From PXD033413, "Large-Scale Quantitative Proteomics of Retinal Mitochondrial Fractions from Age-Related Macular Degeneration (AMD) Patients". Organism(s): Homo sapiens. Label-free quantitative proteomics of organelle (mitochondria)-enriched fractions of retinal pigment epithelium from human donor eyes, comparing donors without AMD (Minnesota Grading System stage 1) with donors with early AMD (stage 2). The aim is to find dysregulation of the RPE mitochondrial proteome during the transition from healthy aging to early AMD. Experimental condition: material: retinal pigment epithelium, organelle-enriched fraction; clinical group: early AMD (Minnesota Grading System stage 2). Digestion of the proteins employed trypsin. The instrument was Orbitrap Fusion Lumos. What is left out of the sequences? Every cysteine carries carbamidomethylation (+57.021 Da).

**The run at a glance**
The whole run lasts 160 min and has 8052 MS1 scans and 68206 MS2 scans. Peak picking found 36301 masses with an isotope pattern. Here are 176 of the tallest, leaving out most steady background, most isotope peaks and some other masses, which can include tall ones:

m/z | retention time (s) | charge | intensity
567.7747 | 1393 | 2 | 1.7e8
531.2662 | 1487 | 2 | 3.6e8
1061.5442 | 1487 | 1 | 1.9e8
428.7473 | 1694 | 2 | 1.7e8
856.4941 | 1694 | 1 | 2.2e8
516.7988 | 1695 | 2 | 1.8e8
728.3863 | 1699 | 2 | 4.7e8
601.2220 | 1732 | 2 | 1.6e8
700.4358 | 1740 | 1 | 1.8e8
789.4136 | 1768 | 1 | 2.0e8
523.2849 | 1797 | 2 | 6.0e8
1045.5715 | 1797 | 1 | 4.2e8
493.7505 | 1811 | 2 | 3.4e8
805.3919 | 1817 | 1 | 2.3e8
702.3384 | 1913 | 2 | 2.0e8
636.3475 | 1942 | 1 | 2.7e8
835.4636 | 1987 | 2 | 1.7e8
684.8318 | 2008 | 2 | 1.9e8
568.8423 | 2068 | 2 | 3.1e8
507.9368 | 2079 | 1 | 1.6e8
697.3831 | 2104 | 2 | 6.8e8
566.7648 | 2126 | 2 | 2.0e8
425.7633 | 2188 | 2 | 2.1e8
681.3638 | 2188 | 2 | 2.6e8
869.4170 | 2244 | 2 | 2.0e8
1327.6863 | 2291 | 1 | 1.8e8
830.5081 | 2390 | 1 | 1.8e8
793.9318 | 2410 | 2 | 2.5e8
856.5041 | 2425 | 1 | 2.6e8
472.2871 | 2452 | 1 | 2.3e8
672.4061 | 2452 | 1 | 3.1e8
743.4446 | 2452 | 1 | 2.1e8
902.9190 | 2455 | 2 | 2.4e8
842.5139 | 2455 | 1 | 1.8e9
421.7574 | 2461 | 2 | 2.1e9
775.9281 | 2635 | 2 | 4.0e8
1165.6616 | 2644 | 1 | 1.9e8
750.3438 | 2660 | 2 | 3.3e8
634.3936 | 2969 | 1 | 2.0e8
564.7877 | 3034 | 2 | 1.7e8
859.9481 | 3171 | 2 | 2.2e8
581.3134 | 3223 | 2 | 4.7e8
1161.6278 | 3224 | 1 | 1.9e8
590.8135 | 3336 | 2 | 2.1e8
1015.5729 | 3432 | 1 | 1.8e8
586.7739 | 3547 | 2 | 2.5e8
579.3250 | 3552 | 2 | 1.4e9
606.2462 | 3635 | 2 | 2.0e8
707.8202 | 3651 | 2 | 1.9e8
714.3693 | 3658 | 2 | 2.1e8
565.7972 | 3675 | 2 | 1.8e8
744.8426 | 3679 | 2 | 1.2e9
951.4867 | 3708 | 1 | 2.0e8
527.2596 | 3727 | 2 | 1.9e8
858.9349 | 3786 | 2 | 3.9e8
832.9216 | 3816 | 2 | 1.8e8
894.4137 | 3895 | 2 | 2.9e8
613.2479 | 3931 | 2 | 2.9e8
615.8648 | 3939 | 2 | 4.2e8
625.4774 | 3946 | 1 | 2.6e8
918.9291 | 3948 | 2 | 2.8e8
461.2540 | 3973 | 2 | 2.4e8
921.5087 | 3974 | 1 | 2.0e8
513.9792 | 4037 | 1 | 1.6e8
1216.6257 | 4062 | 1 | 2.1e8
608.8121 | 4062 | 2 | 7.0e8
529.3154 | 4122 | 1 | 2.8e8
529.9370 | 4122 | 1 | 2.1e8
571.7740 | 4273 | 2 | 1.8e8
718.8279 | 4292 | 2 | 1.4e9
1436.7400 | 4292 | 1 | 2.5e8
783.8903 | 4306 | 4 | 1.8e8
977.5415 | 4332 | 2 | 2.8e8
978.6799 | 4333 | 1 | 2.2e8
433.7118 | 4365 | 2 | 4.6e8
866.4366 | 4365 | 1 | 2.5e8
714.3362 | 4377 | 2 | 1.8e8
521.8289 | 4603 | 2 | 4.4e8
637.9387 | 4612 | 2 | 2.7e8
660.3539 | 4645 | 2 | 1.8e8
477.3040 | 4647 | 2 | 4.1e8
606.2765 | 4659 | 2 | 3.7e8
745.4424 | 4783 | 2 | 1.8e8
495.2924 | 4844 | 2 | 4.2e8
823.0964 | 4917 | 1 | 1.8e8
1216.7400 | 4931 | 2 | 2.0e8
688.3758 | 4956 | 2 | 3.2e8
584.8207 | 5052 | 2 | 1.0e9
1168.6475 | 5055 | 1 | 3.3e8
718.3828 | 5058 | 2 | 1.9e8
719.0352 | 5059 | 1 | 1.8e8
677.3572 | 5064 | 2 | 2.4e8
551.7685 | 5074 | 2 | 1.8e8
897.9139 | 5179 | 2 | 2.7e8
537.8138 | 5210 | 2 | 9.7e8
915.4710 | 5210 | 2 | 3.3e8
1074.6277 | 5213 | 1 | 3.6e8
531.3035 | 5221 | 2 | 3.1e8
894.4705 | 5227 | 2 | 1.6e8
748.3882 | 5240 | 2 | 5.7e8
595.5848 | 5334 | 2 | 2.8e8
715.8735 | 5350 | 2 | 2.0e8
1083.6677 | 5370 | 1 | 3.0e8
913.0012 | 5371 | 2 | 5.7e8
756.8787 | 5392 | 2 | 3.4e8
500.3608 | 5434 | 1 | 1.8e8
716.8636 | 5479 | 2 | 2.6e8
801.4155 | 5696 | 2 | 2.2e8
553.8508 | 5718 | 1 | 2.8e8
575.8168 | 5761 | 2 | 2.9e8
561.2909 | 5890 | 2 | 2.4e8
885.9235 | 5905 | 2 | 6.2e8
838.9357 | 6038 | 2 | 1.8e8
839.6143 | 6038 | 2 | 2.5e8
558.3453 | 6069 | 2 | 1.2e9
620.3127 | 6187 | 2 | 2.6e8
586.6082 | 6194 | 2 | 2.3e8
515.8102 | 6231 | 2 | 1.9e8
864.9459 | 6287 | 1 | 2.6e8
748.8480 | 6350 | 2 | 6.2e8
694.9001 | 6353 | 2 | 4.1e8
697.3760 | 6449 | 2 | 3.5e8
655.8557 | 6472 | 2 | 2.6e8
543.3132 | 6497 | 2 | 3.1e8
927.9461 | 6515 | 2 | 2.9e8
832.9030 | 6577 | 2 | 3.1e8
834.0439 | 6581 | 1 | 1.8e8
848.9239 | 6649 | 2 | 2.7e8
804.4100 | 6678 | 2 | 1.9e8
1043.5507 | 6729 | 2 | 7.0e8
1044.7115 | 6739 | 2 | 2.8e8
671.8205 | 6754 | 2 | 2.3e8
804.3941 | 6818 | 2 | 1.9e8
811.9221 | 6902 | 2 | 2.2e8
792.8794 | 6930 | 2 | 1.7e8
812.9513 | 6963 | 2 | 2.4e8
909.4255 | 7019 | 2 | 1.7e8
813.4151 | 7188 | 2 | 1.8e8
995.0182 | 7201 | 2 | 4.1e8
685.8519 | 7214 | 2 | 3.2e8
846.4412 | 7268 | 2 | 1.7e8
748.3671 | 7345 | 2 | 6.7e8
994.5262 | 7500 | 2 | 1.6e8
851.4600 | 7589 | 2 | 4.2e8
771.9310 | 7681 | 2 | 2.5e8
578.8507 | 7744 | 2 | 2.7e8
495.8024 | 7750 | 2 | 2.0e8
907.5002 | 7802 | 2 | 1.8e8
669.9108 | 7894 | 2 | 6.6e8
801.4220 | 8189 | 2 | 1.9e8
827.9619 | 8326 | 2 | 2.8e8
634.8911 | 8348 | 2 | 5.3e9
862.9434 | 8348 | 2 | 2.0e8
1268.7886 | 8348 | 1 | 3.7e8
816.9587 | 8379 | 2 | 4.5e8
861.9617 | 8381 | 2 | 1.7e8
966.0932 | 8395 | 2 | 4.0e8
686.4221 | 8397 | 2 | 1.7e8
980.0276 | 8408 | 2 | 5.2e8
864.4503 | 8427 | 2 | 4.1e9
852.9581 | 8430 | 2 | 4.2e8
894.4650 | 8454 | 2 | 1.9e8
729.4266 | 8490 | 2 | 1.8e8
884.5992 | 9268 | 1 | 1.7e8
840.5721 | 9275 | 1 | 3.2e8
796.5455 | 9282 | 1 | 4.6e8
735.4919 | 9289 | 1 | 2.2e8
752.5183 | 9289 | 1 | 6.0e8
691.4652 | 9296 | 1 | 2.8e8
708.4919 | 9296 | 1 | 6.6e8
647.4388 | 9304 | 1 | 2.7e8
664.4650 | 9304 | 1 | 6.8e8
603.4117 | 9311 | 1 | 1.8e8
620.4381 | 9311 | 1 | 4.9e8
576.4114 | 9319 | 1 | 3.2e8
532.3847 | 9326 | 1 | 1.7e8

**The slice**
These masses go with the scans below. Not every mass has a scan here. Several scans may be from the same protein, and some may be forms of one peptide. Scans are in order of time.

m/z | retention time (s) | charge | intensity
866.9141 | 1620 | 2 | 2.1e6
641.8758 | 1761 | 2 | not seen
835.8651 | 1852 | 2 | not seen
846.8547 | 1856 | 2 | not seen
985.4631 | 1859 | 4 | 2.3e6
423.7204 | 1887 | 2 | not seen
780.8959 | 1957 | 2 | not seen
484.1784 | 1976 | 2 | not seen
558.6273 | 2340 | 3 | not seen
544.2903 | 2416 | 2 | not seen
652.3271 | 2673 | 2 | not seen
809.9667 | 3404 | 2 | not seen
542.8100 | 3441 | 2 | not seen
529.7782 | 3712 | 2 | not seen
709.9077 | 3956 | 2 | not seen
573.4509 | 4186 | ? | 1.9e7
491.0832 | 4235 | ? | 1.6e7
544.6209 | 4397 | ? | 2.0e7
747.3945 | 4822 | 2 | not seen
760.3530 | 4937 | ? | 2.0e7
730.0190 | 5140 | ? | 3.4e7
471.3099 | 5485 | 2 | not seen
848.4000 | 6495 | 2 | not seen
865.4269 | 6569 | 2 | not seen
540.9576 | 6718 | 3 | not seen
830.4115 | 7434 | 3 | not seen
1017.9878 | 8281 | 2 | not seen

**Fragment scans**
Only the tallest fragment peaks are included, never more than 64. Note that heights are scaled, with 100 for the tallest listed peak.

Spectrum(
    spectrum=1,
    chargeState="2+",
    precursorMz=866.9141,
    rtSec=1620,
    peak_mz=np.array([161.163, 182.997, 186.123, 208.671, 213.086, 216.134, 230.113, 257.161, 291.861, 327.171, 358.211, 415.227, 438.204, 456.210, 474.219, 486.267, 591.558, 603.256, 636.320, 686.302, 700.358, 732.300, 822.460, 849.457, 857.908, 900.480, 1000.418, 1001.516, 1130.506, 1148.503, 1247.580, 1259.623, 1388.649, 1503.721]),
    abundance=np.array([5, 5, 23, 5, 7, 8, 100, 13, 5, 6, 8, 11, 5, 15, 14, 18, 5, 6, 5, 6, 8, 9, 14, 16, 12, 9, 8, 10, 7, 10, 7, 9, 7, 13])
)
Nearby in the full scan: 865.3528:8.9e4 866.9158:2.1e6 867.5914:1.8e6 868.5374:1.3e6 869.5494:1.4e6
Ions assigned: [(230.113, "y2"), (186.123, "internal GK"), (486.267, "y5"), (456.210, "b4-H2O"), (474.219, "b4"), (1503.721, "b14"), (257.161, "internal AGK"), (857.908, "prec-H2O^2"), (415.227, "y4"), (1148.503, "b10"), (1001.516, "y10"), (732.300, "b6"), (1259.623, "y12"), (900.480, "y9"), (358.211, "y3"), (700.358, "y7"), (216.134, "internal SK"), (1247.580, "b11"), (1130.506, "b10-H2O"), (213.086, "y2-NH3"), (1388.649, "y13"), (603.256, "b5"), (327.171, "b3-H2O")]
Putative peptide: ESKEEETSIDVAGKPN
Match confidence: 99%
Protein: Monocarboxylate transporter 1 (SLC16A1, P53985)

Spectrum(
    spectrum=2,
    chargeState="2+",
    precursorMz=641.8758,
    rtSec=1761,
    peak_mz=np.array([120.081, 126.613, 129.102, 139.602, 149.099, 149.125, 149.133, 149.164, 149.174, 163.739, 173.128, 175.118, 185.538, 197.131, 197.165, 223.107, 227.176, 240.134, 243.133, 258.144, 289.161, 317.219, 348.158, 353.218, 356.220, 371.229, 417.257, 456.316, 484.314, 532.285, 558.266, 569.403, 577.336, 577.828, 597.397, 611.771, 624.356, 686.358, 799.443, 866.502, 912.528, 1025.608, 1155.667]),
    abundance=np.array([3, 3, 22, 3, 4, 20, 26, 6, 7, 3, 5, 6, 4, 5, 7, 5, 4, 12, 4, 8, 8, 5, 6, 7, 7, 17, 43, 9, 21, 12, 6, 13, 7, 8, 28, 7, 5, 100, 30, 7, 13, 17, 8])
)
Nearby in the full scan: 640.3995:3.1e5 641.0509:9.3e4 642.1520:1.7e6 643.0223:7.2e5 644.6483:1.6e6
Ions assigned: [(686.358, "y6"), (417.257, "y3"), (799.443, "y7"), (597.397, "b5"), (129.102, "y1-H2O"), (484.314, "b4"), (1025.608, "y9"), (371.229, "b3"), (569.403, "a5"), (912.528, "y8"), (532.285, "y4"), (240.134, "b2-H2O"), (456.316, "a4"), (577.828, "y10^2"), (258.144, "b2"), (866.502, "b8"), (353.218, "b3-H2O"), (356.220, "internal ELL"), (227.176, "internal LL"), (243.133, "internal EL")]
Putative peptide: KELLLPGN[Deamidated]NRK
Match confidence: 99%
Protein: Intercellular adhesion molecule 1 (ICAM1, P05362)

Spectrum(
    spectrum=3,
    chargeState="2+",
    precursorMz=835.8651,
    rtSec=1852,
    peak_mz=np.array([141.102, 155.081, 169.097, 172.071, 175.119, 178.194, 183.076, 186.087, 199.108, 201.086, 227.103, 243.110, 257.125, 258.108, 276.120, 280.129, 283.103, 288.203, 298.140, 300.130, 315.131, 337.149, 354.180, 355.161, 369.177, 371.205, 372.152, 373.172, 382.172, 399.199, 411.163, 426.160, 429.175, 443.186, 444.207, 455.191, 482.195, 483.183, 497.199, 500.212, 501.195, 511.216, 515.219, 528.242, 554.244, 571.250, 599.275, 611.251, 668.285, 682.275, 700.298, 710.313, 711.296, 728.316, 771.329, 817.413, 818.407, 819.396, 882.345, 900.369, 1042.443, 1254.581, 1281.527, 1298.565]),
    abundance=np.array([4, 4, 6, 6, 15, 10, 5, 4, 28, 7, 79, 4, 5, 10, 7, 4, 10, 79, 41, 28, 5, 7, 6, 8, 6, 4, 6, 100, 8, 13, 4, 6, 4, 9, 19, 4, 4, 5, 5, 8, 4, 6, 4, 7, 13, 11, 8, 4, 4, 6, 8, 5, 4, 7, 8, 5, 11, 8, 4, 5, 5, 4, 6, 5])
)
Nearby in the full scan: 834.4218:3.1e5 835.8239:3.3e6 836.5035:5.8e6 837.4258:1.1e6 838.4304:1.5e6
Ions assigned: [(373.172, "y4"), (298.140, "internal APE"), (300.130, "b3"), (444.207, "y5"), (399.199, "b4"), (283.103, "b3-NH3"), (258.108, "y3-H2O"), (599.275, "b6"), (382.172, "b4-NH3"), (355.161, "y4-H2O"), (728.316, "b7"), (276.120, "y3"), (528.242, "b5"), (372.152, "internal DAGQ"), (511.216, "b5-NH3"), (354.180, "internal GQAP"), (172.071, "b2"), (1281.527, "b14-NH3"), (369.177, "internal APEA"), (1042.443, "b11"), (257.125, "internal AGQ"), (315.131, "internal GADA"), (710.313, "b7-H2O"), (1298.565, "b14"), (711.296, "b7-NH3"), (371.205, "a4"), (280.129, "internal APE-H2O")]
Putative peptide: GNQVEAEGADAGQAPEAG
Match confidence: 98%
Protein: Peripherin-2 (PRPH2, P23942)

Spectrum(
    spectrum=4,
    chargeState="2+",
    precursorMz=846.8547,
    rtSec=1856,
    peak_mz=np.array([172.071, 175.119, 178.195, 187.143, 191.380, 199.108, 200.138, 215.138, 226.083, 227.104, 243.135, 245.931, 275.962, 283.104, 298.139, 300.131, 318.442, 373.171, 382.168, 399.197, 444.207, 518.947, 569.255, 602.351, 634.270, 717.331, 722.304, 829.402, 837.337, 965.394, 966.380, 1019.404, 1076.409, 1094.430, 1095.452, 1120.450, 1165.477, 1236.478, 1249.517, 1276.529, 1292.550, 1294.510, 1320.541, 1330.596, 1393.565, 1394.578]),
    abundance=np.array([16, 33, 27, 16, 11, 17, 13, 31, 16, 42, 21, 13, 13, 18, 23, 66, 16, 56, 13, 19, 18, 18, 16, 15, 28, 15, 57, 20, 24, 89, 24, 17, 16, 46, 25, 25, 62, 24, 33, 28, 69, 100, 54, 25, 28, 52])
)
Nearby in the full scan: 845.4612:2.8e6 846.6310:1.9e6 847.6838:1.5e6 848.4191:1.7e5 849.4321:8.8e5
Compared with scan 3, this peptide measures about 21.98 Da heavier. The peaks in common include scan 3's b2, b3, b4, y4 and y5. Shifted by that mass: scan 3's b14 to 1320.541.
Ions assigned: [(1294.510, "y14"), (965.394, "y11"), (1292.550, "a14"), (300.131, "b3"), (1165.477, "y13"), (373.171, "y4"), (1320.541, "b14"), (1094.430, "y12"), (227.104, "internal PE"), (1249.517, "b13"), (1393.565, "y15"), (837.337, "y9"), (298.139, "internal APE"), (399.197, "b4"), (444.207, "y5"), (283.104, "b3-NH3"), (199.108, "internal PE-CO"), (172.071, "b2"), (1076.409, "y12-H2O"), (382.168, "b4-NH3")]
Putative peptide: GNQVEAEGADAGQAPEAG + a sodium ion in place of a proton (+21.982 Da) (site open)
Match confidence: 90%
Protein: Peripherin-2 (PRPH2, P23942)

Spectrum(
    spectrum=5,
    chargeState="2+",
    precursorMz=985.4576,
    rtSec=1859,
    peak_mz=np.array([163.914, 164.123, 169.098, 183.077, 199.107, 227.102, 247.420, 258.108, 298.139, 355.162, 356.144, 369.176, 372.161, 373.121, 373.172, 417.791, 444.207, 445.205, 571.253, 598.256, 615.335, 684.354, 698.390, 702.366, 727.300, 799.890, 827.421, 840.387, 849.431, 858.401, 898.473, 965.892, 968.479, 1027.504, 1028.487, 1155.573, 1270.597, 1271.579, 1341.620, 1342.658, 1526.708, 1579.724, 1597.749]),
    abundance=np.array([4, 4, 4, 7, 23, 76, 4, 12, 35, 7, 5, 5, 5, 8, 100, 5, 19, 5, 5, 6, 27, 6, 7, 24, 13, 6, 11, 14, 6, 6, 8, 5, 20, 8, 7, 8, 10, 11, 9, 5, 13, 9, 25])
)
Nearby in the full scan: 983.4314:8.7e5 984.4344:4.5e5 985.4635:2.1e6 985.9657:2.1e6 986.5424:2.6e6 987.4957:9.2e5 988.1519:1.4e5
Compared with scan 3, this peptide measures about 299.18 Da heavier. Shared peaks include that scan's y4 and y5. Moved by the same mass: scan 3's b4 to 698.390 (b7 here), b5 to 827.421 (b8 here), b6 to 898.473 (b9 here), b7 to 1027.504 (b10 here), b11 to 1341.620 (b14 here).
Ions assigned: [(373.172, "y4"), (227.102, "internal PE"), (298.139, "internal APE"), (1597.749, "b17"), (199.107, "internal PE-CO"), (444.207, "y5"), (1526.708, "b16"), (258.108, "y3-H2O"), (827.421, "b8"), (1270.597, "b13"), (1579.724, "b17-H2O"), (1341.620, "b14"), (898.473, "b9"), (1155.573, "b12"), (1027.504, "b10"), (355.162, "y4-H2O"), (698.390, "b7"), (369.176, "internal APEA"), (169.098, "internal AP")]
Putative peptide: LGKGN[Deamidated]QVEAEGADAGQAPEAG
Match confidence: 70%
Runners-up: LGKGNQ[Deamidated]VEAEGADAGQAPEAG [10%]
Too few site-determining ions to place the modification firmly.
Protein: Peripherin-2 (PRPH2, P23942), if the peptide is right

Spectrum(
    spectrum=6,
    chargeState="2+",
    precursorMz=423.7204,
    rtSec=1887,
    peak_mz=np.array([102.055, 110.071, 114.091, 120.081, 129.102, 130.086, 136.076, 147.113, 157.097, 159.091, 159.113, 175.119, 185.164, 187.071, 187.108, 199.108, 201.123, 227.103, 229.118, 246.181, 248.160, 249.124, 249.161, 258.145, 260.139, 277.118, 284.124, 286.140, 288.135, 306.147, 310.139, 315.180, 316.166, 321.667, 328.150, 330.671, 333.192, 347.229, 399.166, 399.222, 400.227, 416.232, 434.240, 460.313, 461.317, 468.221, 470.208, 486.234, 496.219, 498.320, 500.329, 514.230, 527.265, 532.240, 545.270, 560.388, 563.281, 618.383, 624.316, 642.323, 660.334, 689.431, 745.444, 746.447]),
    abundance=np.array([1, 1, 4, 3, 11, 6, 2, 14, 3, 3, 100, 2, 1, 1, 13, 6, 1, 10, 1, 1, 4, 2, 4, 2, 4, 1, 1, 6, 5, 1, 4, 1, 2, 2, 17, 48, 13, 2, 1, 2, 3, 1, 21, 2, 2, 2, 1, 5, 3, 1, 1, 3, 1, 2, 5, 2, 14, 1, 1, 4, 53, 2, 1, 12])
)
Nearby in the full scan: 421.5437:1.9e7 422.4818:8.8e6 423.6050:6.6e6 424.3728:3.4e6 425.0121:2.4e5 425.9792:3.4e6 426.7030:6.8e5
Ions assigned: [(159.113, "a2"), (660.334, "y5"), (330.671, "y5^2"), (434.240, "y3"), (328.150, "internal PET"), (147.113, "y1"), (563.281, "y4"), (187.108, "b2"), (333.192, "y2"), (129.102, "y1-H2O"), (227.103, "internal PE"), (199.108, "internal PE-CO"), (130.086, "y1-NH3"), (545.270, "y4-H2O"), (288.135, "internal TW"), (642.323, "y5-H2O"), (310.139, "internal PET-H2O"), (260.139, "internal TW-CO"), (514.230, "internal PETW"), (159.091, "imm W"), (321.667, "y5-H2O^2"), (316.166, "y2-NH3"), (315.180, "y2-H2O"), (102.055, "imm E"), (416.232, "y3-H2O")]
Putative peptide: SVPETWK
Match confidence: 99%
Protein: Peripherin-2 (PRPH2, P23942)

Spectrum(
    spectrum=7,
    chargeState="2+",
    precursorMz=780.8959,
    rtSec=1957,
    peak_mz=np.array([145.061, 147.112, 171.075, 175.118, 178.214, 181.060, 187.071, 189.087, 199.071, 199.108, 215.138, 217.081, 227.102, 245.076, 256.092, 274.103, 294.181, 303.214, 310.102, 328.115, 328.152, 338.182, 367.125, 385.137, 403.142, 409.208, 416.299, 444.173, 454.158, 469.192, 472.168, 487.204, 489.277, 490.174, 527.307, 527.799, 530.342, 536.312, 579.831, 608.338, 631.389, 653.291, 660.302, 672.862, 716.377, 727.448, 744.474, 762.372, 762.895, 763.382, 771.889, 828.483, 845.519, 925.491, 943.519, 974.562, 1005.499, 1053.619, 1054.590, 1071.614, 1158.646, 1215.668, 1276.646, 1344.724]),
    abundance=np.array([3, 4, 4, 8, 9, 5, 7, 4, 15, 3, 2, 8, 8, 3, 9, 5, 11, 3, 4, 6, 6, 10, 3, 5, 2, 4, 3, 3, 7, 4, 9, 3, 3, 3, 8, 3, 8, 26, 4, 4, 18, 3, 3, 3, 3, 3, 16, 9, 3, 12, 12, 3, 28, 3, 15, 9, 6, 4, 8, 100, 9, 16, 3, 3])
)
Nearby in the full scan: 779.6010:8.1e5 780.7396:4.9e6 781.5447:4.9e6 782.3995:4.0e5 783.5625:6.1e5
Ions assigned: [(1071.614, "y9"), (845.519, "y7"), (536.312, "y9^2"), (631.389, "y5"), (1215.668, "y11"), (744.474, "y6"), (199.071, "b2-H2O"), (771.889, "prec-H2O^2"), (472.168, "b5-H2O"), (256.092, "internal SEG-H2O"), (1158.646, "y10"), (974.562, "y8"), (1054.590, "y9-NH3"), (530.342, "y4"), (217.081, "b2"), (227.102, "internal PE"), (527.307, "y9-H2O^2"), (187.071, "internal EG"), (328.115, "b3-H2O"), (328.152, "internal PET"), (274.103, "internal SEG"), (385.137, "b4-H2O"), (579.831, "y10^2"), (147.112, "y1"), (189.087, "a2"), (608.338, "y11^2"), (672.862, "y12^2"), (199.108, "internal PE-CO"), (145.061, "internal GS"), (303.214, "y2"), (828.483, "y7-NH3"), (716.377, "y13^2"), (527.799, "y9-NH3^2"), (727.448, "y6-NH3"), (1344.724, "y12"), (416.299, "y3"), (490.174, "b5"), (215.138, "internal TL"), (403.142, "b4")]
Putative peptide: ESEGSPETLTNLRK
Match confidence: 99%
Protein: Very-long-chain (3R)-3-hydroxyacyl-CoA dehydratase 3 (HACD3, Q9P035)

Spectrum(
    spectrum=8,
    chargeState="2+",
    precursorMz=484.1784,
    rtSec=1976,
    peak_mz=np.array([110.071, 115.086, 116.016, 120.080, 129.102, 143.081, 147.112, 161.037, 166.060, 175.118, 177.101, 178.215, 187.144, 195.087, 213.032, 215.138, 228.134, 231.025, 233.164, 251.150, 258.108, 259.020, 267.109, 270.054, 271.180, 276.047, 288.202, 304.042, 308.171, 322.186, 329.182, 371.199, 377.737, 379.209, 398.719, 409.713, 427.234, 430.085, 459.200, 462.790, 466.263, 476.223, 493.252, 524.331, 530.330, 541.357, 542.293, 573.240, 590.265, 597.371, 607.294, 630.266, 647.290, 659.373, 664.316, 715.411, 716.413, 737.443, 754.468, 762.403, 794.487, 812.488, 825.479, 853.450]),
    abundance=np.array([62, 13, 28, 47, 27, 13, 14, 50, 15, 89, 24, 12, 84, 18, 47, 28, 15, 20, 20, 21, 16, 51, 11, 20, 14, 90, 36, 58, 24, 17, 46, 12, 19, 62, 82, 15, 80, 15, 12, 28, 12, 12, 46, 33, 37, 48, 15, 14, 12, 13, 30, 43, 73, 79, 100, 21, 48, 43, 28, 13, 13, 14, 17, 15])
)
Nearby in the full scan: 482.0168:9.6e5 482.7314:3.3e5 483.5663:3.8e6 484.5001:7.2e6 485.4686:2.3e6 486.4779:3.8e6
Ions assigned: [(175.118, "y1"), (647.290, "y6"), (379.209, "y3"), (120.080, "imm F"), (493.252, "y4"), (630.266, "y6-NH3"), (322.186, "y2"), (573.240, "y5-NH3"), (476.223, "y4-NH3"), (590.265, "y5")]
Putative peptide: CCGN[Ammonia-loss]NGFR
Match confidence: 45%
Runners-up: CCGNN[Ammonia-loss]GFR [25%]
Too few site-determining ions to place the modification firmly.
Protein: Peripherin-2 (PRPH2, P23942), if the peptide is right

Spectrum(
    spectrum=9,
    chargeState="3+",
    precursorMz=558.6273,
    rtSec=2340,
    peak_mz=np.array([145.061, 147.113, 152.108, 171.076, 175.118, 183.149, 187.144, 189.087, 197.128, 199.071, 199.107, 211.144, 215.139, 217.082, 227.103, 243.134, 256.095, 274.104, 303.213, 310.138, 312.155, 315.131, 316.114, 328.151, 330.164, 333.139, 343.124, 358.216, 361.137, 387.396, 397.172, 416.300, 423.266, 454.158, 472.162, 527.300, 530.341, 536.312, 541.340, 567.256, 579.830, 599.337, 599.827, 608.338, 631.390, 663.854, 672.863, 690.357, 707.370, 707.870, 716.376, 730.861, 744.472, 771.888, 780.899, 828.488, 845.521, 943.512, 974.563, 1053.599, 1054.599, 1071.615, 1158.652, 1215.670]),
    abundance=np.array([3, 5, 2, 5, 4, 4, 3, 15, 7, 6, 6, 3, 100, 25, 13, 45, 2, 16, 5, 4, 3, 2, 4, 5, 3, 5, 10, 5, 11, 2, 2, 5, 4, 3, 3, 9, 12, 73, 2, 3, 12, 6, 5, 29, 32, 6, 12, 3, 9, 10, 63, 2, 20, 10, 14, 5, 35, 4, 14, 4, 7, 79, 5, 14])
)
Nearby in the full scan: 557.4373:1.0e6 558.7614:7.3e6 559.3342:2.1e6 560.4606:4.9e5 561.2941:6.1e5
Relative to scan 7, the neutral mass is about 113.08 Da heavier. Recurring here: that scan's y9, y9^2, y10, y10^2, y11, y11^2, y12^2 and y13^2. Moved by the same mass: scan 7's b2 to 330.164 (b3 here).
Ions assigned: [(215.139, "a2"), (1071.615, "y9"), (536.312, "y9^2"), (716.376, "y13^2"), (243.134, "b2"), (845.521, "y7"), (631.390, "y5"), (608.338, "y11^2"), (217.082, "internal ES"), (744.472, "y6"), (274.104, "internal SEG"), (189.087, "internal ES-CO"), (974.563, "y8"), (780.899, "y14^2"), (1215.670, "y11"), (227.103, "internal PE"), (530.341, "y4"), (672.863, "y12^2"), (579.830, "y10^2"), (361.137, "internal SEGS"), (771.888, "y14-H2O^2"), (707.870, "y13-H2O^2+i"), (707.370, "y13-H2O^2"), (1054.599, "y9-NH3"), (599.337, "y11-H2O^2"), (199.107, "internal PE-CO"), (199.071, "internal ES-H2O"), (663.854, "y12-H2O^2"), (328.151, "internal PET"), (147.113, "y1"), (303.213, "y2"), (599.827, "y11-NH3^2"), (416.300, "y3"), (1158.652, "y10"), (828.488, "y7-NH3"), (310.138, "internal PET-H2O"), (423.266, "y7^2"), (1053.599, "y9-H2O"), (330.164, "b3"), (145.061, "internal GS"), (312.155, "b3-H2O"), (152.108, "y2^2")]
Putative peptide: LESEGSPETLTNLRK
Match confidence: 99%
Protein: Very-long-chain (3R)-3-hydroxyacyl-CoA dehydratase 3 (HACD3, Q9P035)

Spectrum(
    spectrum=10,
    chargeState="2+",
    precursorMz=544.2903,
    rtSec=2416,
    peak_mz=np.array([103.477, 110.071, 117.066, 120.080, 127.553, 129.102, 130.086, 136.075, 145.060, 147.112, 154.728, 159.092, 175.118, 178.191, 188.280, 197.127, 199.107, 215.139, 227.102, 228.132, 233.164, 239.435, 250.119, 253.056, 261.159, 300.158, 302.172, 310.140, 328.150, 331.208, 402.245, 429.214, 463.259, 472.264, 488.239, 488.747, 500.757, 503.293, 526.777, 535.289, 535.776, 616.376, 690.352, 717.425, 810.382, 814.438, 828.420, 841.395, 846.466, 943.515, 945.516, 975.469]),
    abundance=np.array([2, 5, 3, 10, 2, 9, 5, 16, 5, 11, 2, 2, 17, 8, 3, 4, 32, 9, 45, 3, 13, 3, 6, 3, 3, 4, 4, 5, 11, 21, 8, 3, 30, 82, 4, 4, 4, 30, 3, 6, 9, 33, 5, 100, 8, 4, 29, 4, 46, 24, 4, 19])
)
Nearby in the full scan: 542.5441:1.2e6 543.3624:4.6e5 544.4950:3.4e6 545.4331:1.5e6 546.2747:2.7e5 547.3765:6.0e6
Ions assigned: [(717.425, "y6"), (472.264, "y8^2"), (846.466, "y7"), (227.102, "internal PE"), (616.376, "y5"), (199.107, "internal PE-CO"), (463.259, "y8-H2O^2"), (503.293, "y4"), (943.515, "y8"), (175.118, "y1"), (328.150, "internal PET"), (215.139, "internal TL"), (535.776, "prec-NH3^2"), (402.245, "y3"), (535.289, "prec-H2O^2"), (310.140, "internal PET-H2O"), (145.060, "b2"), (197.127, "internal TL-H2O"), (228.132, "internal NL"), (117.066, "a2")]
Putative peptide: GSPETLTNLR
Match confidence: 99%
Protein: Very-long-chain (3R)-3-hydroxyacyl-CoA dehydratase 3 (HACD3, Q9P035)

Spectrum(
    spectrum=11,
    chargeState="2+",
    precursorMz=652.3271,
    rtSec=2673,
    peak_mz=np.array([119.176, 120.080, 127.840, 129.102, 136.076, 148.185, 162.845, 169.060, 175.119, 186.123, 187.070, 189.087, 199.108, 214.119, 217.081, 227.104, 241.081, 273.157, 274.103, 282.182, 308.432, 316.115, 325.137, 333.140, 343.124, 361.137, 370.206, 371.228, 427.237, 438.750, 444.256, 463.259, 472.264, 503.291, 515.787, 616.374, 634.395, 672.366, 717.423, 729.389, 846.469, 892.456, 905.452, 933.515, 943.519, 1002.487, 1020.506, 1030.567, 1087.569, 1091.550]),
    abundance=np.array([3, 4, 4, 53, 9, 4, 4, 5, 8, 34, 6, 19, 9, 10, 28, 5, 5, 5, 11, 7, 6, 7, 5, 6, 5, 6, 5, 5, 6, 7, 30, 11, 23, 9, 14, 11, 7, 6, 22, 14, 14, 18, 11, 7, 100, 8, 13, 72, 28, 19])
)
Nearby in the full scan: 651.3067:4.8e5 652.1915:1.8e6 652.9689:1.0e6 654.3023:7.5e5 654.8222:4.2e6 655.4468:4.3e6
Against scan 10, the neutral mass is about 216.07 Da heavier. Recurring here: scan 10's y1, y4, y5, y6, y7, y8 and y8^2. Moved by the same mass: scan 10's b2 to 361.137 (b4 here).
Ions assigned: [(943.519, "y8"), (1030.567, "y9"), (217.081, "b2"), (1087.569, "y10"), (472.264, "y8^2"), (717.423, "y6"), (189.087, "a2"), (846.469, "y7"), (515.787, "y9^2"), (274.103, "b3"), (463.259, "y8-H2O^2"), (616.374, "y5"), (199.108, "internal PE-CO"), (503.291, "y4"), (175.119, "y1"), (361.137, "b4"), (333.140, "a4"), (187.070, "internal EG"), (169.060, "internal EG-H2O"), (343.124, "b4-H2O"), (227.104, "internal PE")]
Putative peptide: SEGSPETLTNLR
Match confidence: 99%
Protein: Very-long-chain (3R)-3-hydroxyacyl-CoA dehydratase 3 (HACD3, Q9P035)

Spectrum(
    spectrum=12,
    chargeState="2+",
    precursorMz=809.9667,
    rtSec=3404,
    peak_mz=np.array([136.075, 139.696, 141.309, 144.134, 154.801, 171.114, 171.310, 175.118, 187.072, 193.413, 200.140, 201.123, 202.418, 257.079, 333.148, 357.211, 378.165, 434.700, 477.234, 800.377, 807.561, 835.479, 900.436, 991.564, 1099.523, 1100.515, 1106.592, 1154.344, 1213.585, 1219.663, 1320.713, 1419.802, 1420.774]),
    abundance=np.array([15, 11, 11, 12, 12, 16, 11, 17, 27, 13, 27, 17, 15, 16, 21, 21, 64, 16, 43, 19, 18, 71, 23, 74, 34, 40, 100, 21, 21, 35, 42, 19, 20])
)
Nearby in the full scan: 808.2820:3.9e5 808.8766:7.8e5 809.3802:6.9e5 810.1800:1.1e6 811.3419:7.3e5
Ions assigned: [(1106.592, "y11"), (991.564, "y10"), (835.479, "y8"), (1320.713, "y13"), (1219.663, "y12"), (200.140, "b2"), (1419.802, "y14"), (175.118, "y1"), (201.123, "internal VT")]
Putative peptide: AKVTLN[Deamidated]GVPAQPLGPR
Match confidence: 90%
Protein: Intercellular adhesion molecule 1 (ICAM1, P05362)

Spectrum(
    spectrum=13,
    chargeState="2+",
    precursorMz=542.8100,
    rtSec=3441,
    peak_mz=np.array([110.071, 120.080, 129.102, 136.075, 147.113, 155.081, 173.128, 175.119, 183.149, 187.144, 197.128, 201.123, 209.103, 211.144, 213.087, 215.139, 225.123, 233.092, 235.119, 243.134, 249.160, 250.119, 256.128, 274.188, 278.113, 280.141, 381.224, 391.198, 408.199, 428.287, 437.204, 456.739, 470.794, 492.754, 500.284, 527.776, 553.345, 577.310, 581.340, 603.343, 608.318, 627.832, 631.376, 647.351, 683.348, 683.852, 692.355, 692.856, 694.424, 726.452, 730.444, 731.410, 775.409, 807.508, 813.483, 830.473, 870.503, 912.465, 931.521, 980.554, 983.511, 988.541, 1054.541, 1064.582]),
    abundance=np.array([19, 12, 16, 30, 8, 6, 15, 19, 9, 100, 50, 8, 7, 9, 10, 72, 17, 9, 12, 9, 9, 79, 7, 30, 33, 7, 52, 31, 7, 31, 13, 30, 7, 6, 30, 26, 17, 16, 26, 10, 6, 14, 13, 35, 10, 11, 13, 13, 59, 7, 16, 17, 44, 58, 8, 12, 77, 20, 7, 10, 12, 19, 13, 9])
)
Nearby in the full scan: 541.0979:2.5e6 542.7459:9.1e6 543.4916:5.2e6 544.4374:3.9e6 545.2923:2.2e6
Ions assigned: [(250.119, "a2"), (694.424, "y6"), (807.508, "y7"), (381.224, "y3"), (278.113, "b2"), (391.198, "b3"), (136.075, "imm Y"), (581.340, "y5"), (110.071, "imm H"), (129.102, "y1-H2O"), (147.113, "y1")]
Putative peptide: NYLLSLPHK
Match confidence: 99%
Protein: Mitogen-activated protein kinase 1 (MAPK1, P28482)
Further peaks fit a co-eluting peptide: ELETVAAHQFPEVR/3 at m/z 542.61, with y1 175.119, b2 243.134, y2 274.188, y4 500.284, y5 647.351, y6 775.409, y7 912.465, y8 983.511, y9 1054.541

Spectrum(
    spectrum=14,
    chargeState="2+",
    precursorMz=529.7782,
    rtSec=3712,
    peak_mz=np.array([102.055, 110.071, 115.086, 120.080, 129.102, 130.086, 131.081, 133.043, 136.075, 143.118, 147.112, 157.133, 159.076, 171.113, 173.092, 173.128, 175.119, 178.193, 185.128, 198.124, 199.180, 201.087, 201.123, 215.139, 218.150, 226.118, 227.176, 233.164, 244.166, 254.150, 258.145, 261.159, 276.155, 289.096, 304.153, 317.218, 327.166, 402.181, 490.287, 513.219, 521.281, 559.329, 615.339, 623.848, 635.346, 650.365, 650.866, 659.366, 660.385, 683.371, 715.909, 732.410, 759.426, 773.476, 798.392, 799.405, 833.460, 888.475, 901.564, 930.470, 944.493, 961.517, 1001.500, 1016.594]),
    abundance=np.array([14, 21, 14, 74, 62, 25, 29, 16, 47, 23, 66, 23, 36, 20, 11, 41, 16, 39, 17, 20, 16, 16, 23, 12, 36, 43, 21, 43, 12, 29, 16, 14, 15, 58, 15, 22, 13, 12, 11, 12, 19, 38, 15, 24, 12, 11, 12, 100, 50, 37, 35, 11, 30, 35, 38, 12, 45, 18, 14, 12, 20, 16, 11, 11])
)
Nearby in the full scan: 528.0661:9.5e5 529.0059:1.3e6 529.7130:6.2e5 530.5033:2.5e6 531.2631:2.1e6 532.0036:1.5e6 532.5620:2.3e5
Ions assigned: -
Putative peptide: unidentified

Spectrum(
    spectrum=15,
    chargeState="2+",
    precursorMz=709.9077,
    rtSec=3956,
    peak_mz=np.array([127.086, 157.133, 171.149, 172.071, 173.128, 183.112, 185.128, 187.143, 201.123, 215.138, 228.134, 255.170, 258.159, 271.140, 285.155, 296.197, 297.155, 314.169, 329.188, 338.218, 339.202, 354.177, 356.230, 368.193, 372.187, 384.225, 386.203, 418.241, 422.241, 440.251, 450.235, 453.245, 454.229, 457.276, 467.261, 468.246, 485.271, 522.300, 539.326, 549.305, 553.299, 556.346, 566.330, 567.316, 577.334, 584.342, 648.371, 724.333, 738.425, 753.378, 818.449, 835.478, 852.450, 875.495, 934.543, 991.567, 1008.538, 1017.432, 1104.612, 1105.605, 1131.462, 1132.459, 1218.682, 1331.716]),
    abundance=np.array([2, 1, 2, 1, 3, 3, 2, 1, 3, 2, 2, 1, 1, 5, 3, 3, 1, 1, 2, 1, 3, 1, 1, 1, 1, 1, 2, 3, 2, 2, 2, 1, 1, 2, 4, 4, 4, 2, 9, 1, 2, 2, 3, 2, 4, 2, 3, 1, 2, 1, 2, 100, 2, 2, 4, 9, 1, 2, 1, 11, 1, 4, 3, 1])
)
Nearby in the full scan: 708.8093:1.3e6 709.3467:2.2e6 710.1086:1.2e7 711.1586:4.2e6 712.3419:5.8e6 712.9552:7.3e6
Ions assigned: [(835.478, "y8"), (1105.605, "y11"), (991.567, "y10"), (539.326, "y5"), (271.140, "internal NGV"), (467.261, "b5-H2O"), (934.543, "y9"), (468.246, "b5-NH3"), (485.271, "b5"), (339.202, "internal QPL"), (285.155, "internal LNG"), (201.123, "b2"), (296.197, "b3-H2O"), (173.128, "a2"), (1218.682, "y12"), (183.112, "b2-H2O"), (566.330, "b6-H2O"), (418.241, "y8^2"), (567.316, "b6-NH3"), (457.276, "a5"), (329.188, "y3"), (386.203, "internal TLNG"), (553.299, "y11^2"), (522.300, "y5-NH3"), (584.342, "b6"), (228.134, "internal LN"), (738.425, "y7"), (215.138, "internal TL"), (556.346, "a6"), (818.449, "y8-NH3"), (368.193, "internal NGVP"), (172.071, "internal NG"), (297.155, "internal PAQ"), (187.143, "internal TL-CO"), (384.225, "internal LNGV")]
Putative peptide: VTLNGVPAQPLGPR
Match confidence: 99%
Protein: Intercellular adhesion molecule 1 (ICAM1, P05362)
Further peaks fit a co-eluting peptide: LAETQNIAPSFVK/2 at m/z 709.39, with b2 185.128, b3 314.169, y5 577.334, y6 648.371, y8 875.495

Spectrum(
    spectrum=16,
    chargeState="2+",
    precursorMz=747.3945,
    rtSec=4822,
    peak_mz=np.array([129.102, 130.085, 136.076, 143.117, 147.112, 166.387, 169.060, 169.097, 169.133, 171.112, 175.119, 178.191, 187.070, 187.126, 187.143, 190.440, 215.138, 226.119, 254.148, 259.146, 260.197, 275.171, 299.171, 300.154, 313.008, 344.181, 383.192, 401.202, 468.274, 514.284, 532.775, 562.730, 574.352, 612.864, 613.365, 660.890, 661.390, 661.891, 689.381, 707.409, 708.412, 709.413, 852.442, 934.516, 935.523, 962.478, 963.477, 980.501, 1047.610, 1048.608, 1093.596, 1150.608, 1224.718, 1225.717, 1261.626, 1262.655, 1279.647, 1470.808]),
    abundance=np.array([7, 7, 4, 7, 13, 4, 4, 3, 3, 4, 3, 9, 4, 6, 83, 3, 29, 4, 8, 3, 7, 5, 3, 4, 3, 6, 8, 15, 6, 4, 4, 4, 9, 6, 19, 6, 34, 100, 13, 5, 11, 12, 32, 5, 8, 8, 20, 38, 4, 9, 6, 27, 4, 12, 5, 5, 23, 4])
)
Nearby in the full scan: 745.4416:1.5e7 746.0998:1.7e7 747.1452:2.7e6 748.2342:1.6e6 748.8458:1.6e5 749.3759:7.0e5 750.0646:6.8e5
Ions assigned: [(187.143, "a2"), (980.501, "y8"), (852.442, "y7"), (215.138, "b2"), (1150.608, "y10"), (1279.647, "y11"), (963.477, "y8-NH3"), (401.202, "b4"), (147.112, "y1"), (689.381, "y6"), (574.352, "y5"), (383.192, "b4-H2O"), (143.117, "internal GI-CO"), (129.102, "y1-H2O"), (130.085, "y1-NH3"), (260.197, "y2"), (344.181, "b3"), (1261.626, "y11-H2O"), (136.076, "imm Y"), (169.060, "internal EG-H2O"), (300.154, "internal LEG"), (514.284, "b5"), (187.070, "internal EG"), (171.112, "internal GI"), (299.171, "internal GIQ")]
Putative peptide: TLEGIQYDNSILK
Match confidence: 99%
Protein: Isoform 4 of Inhibitor of nuclear factor kappa-B kinase-interacting protein (IKBIP, Q70UQ0-4)

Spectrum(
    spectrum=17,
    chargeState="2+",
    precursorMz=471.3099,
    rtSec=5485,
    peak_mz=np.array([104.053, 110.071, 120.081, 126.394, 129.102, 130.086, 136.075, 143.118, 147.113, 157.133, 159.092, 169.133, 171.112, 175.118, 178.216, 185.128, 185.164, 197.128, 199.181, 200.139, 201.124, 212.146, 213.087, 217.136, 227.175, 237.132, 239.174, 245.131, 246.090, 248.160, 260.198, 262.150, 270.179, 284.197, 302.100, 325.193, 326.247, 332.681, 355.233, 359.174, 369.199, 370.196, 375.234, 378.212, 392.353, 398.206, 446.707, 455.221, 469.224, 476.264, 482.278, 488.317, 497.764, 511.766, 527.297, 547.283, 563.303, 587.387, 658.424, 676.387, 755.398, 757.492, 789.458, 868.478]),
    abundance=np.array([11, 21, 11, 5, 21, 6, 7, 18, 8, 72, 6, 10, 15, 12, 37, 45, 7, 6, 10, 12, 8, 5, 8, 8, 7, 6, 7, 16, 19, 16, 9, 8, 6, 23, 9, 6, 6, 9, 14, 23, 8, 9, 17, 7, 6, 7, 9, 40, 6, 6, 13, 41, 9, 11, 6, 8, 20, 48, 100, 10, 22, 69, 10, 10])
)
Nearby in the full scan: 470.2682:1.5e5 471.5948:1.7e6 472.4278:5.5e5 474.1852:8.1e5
Ions assigned: [(658.424, "y6"), (157.133, "a2"), (757.492, "y7"), (587.387, "y5"), (185.128, "b2"), (488.317, "y4"), (284.197, "b3"), (143.118, "internal VA-CO"), (375.234, "y3"), (171.112, "internal VA"), (355.233, "b4"), (175.118, "y1"), (199.181, "internal LL-CO"), (262.150, "y2"), (201.124, "internal LS"), (227.175, "internal LL"), (270.179, "internal VAV")]
Putative peptide: ALVAVLLSR
Match confidence: 99%
Protein: Stalled ribosome sensor GCN1 (GCN1, Q92616)

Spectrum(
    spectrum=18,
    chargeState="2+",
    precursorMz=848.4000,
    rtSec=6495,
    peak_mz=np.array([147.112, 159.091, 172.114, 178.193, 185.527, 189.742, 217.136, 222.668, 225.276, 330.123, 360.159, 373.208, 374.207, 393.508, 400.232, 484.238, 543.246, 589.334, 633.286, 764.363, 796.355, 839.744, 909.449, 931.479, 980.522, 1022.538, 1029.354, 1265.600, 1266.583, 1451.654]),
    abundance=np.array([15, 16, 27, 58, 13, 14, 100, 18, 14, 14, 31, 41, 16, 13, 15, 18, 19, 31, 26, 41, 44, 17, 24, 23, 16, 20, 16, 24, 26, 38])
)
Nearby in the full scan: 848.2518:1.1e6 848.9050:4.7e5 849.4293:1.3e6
Ions assigned: [(217.136, "a2"), (796.355, "y6"), (373.208, "y3"), (1451.654, "y13"), (360.159, "b3"), (633.286, "y5"), (909.449, "y7"), (1265.600, "y11"), (1022.538, "y8"), (484.238, "y4-H2O"), (147.112, "y1")]
Putative peptide: MIDAGDALIYMEPEK
Match confidence: 99%
Protein: Leucine--tRNA ligase, cytoplasmic (LARS1, Q9P2J5)

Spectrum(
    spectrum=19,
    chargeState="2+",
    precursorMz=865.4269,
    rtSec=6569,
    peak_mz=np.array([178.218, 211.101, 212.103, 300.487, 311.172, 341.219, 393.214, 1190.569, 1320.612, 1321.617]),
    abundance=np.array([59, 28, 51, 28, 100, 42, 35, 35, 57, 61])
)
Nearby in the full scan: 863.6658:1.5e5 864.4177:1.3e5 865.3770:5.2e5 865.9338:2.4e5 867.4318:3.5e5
Ions assigned: [(311.172, "b3"), (1321.617, "y12+i"), (1320.612, "y12"), (212.103, "b2"), (341.219, "y3"), (393.214, "b4-NH3")]
Putative peptide: NPVVMVDEIMSSSPPK
Match confidence: 90%
Protein: Sodium/potassium/calcium exchanger 4 (SLC24A4, Q8NFF2)

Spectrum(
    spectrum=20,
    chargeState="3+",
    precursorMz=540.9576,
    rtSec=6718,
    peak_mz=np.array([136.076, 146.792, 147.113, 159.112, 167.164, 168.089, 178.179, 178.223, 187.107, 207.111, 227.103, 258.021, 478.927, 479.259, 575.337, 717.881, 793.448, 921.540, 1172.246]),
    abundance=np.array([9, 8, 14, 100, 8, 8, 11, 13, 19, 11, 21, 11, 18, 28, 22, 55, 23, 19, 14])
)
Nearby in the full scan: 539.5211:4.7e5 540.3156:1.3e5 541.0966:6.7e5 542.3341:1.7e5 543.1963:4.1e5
Against scan 6, the neutral mass is about 774.42 Da heavier. Recurring here: that scan's b2 and y1. Moved by the same mass, divided by the ion's charge: that scan's y5^2 to 717.881 (y12^2 here).
Ions assigned: [(159.112, "a2"), (717.881, "y12^2"), (479.259, "y12^3+i"), (793.448, "y7"), (575.337, "y5"), (227.103, "internal PE"), (921.540, "y8"), (187.107, "b2"), (478.927, "y12^3"), (147.113, "y1")]
Putative peptide: SVPETWKAFLESVK
Match confidence: 90%
Protein: Peripherin-2 (PRPH2, P23942)

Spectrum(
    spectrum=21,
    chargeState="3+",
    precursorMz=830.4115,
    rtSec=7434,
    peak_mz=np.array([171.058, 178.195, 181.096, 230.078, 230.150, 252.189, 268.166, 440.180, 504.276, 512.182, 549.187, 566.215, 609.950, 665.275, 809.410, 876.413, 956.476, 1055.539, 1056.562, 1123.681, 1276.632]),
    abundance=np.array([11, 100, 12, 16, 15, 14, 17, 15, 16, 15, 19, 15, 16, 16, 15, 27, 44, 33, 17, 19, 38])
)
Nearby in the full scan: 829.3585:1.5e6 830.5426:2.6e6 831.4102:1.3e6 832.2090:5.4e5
Ions assigned: -
Putative peptide: no reliable match

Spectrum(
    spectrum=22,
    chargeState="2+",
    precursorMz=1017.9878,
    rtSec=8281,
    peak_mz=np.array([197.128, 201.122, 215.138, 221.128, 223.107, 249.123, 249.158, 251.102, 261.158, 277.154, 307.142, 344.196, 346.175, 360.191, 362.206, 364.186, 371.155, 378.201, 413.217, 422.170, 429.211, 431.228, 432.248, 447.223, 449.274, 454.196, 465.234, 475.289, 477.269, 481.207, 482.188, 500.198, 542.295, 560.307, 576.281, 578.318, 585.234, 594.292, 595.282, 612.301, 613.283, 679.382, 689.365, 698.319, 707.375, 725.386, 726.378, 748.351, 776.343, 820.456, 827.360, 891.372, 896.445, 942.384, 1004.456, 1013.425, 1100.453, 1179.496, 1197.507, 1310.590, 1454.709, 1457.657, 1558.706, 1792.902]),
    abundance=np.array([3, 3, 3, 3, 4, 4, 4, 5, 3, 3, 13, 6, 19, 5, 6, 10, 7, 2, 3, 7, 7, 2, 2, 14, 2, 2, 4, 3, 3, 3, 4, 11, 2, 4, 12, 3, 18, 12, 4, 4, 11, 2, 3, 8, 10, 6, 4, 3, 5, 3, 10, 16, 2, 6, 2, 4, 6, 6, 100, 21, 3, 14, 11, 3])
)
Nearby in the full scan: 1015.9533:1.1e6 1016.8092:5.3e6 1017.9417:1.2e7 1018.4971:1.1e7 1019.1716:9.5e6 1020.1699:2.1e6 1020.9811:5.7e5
Ions assigned: [(1197.507, "y10"), (1310.590, "y11"), (346.175, "b3-H2O"), (585.234, "y4"), (1457.657, "y12"), (307.142, "y2"), (613.283, "internal PSADEI"), (1558.706, "y13"), (500.198, "internal PSADE"), (707.375, "b6-H2O"), (364.186, "b3"), (827.360, "y6"), (698.319, "y5"), (422.170, "y3"), (371.155, "internal PSAD"), (344.196, "internal LTF-H2O"), (942.384, "y7"), (362.206, "internal LTF"), (1100.453, "y9"), (1179.496, "y10-H2O"), (725.386, "b6"), (360.191, "internal YLT-H2O"), (251.102, "internal SY"), (1013.425, "y8"), (560.307, "b5-H2O"), (465.234, "internal SYLT"), (223.107, "internal SY-CO"), (249.123, "internal TF"), (249.158, "internal YL-CO"), (475.289, "internal LTFL"), (201.122, "b2"), (221.128, "internal TF-CO"), (820.456, "b7-H2O"), (277.154, "internal YL"), (215.138, "internal LT"), (477.269, "b4"), (197.128, "internal LT-H2O"), (261.158, "internal FL"), (578.318, "b5"), (449.274, "a4"), (378.201, "internal YLT")]
Putative peptide: ISYLTFLPSADEIYDCK
Match confidence: 99%
Protein: HLA class II histocompatibility antigen, DQ alpha 2 chain (HLA-DQA2, P01906)

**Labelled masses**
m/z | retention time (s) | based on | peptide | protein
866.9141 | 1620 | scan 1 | ESKEEETSIDVAGKPN | SLC16A1
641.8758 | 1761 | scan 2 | KELLLPGN[Deamidated]NRK | ICAM1
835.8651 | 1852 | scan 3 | GNQVEAEGADAGQAPEAG | PRPH2
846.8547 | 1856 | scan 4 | GNQVEAEGADAGQAPEAG and a sodium ion in place of a proton (+21.982 Da), position not fixed by the fragments | PRPH2
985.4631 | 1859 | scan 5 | LGKGN[Deamidated]QVEAEGADAGQAPEAG (uncertain) | PRPH2, if the peptide is right
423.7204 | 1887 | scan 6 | SVPETWK | PRPH2
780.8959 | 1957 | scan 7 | ESEGSPETLTNLRK | HACD3
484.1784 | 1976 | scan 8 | CCGN[Ammonia-loss]NGFR (only a guess) | PRPH2, if the peptide is right
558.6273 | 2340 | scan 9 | LESEGSPETLTNLRK | HACD3
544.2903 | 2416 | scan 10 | GSPETLTNLR | HACD3
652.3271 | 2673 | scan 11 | SEGSPETLTNLR | HACD3
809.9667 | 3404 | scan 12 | AKVTLN[Deamidated]GVPAQPLGPR | ICAM1
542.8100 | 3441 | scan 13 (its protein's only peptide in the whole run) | NYLLSLPHK | MAPK1 (rests on one peptide)
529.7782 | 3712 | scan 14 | no label | -
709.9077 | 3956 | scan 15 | VTLNGVPAQPLGPR | ICAM1
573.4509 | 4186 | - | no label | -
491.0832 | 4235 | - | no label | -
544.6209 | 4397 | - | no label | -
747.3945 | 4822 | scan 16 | TLEGIQYDNSILK | IKBIP
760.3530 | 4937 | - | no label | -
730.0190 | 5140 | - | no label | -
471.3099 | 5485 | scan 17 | ALVAVLLSR | GCN1
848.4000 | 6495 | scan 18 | MIDAGDALIYMEPEK | LARS1
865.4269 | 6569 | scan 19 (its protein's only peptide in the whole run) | NPVVMVDEIMSSSPPK | SLC24A4 (rests on one peptide)
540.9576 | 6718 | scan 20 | SVPETWKAFLESVK | PRPH2
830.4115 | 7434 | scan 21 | no label | -
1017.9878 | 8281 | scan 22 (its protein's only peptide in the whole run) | ISYLTFLPSADEIYDCK | HLA-DQA2 (rests on one peptide)

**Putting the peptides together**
- Scans 2, 12 and 15: 3 peptides of Intercellular adhesion molecule 1 (ICAM1, P05362). These scans cover residues 67-77 and 338-353 of its 532 residues.
- Scans 3, 4, 6 and 20: 3 peptides of Peripherin-2 (PRPH2, P23942). These scans cover residues 311-324 and 329-346 of its 346 residues. Scans 5 and 8 may belong here too.
- Scans 7, 9, 10 and 11: 4 peptides of Very-long-chain (3R)-3-hydroxyacyl-CoA dehydratase 3 (HACD3, Q9P035). These scans cover residues 133-147 of its 362 residues.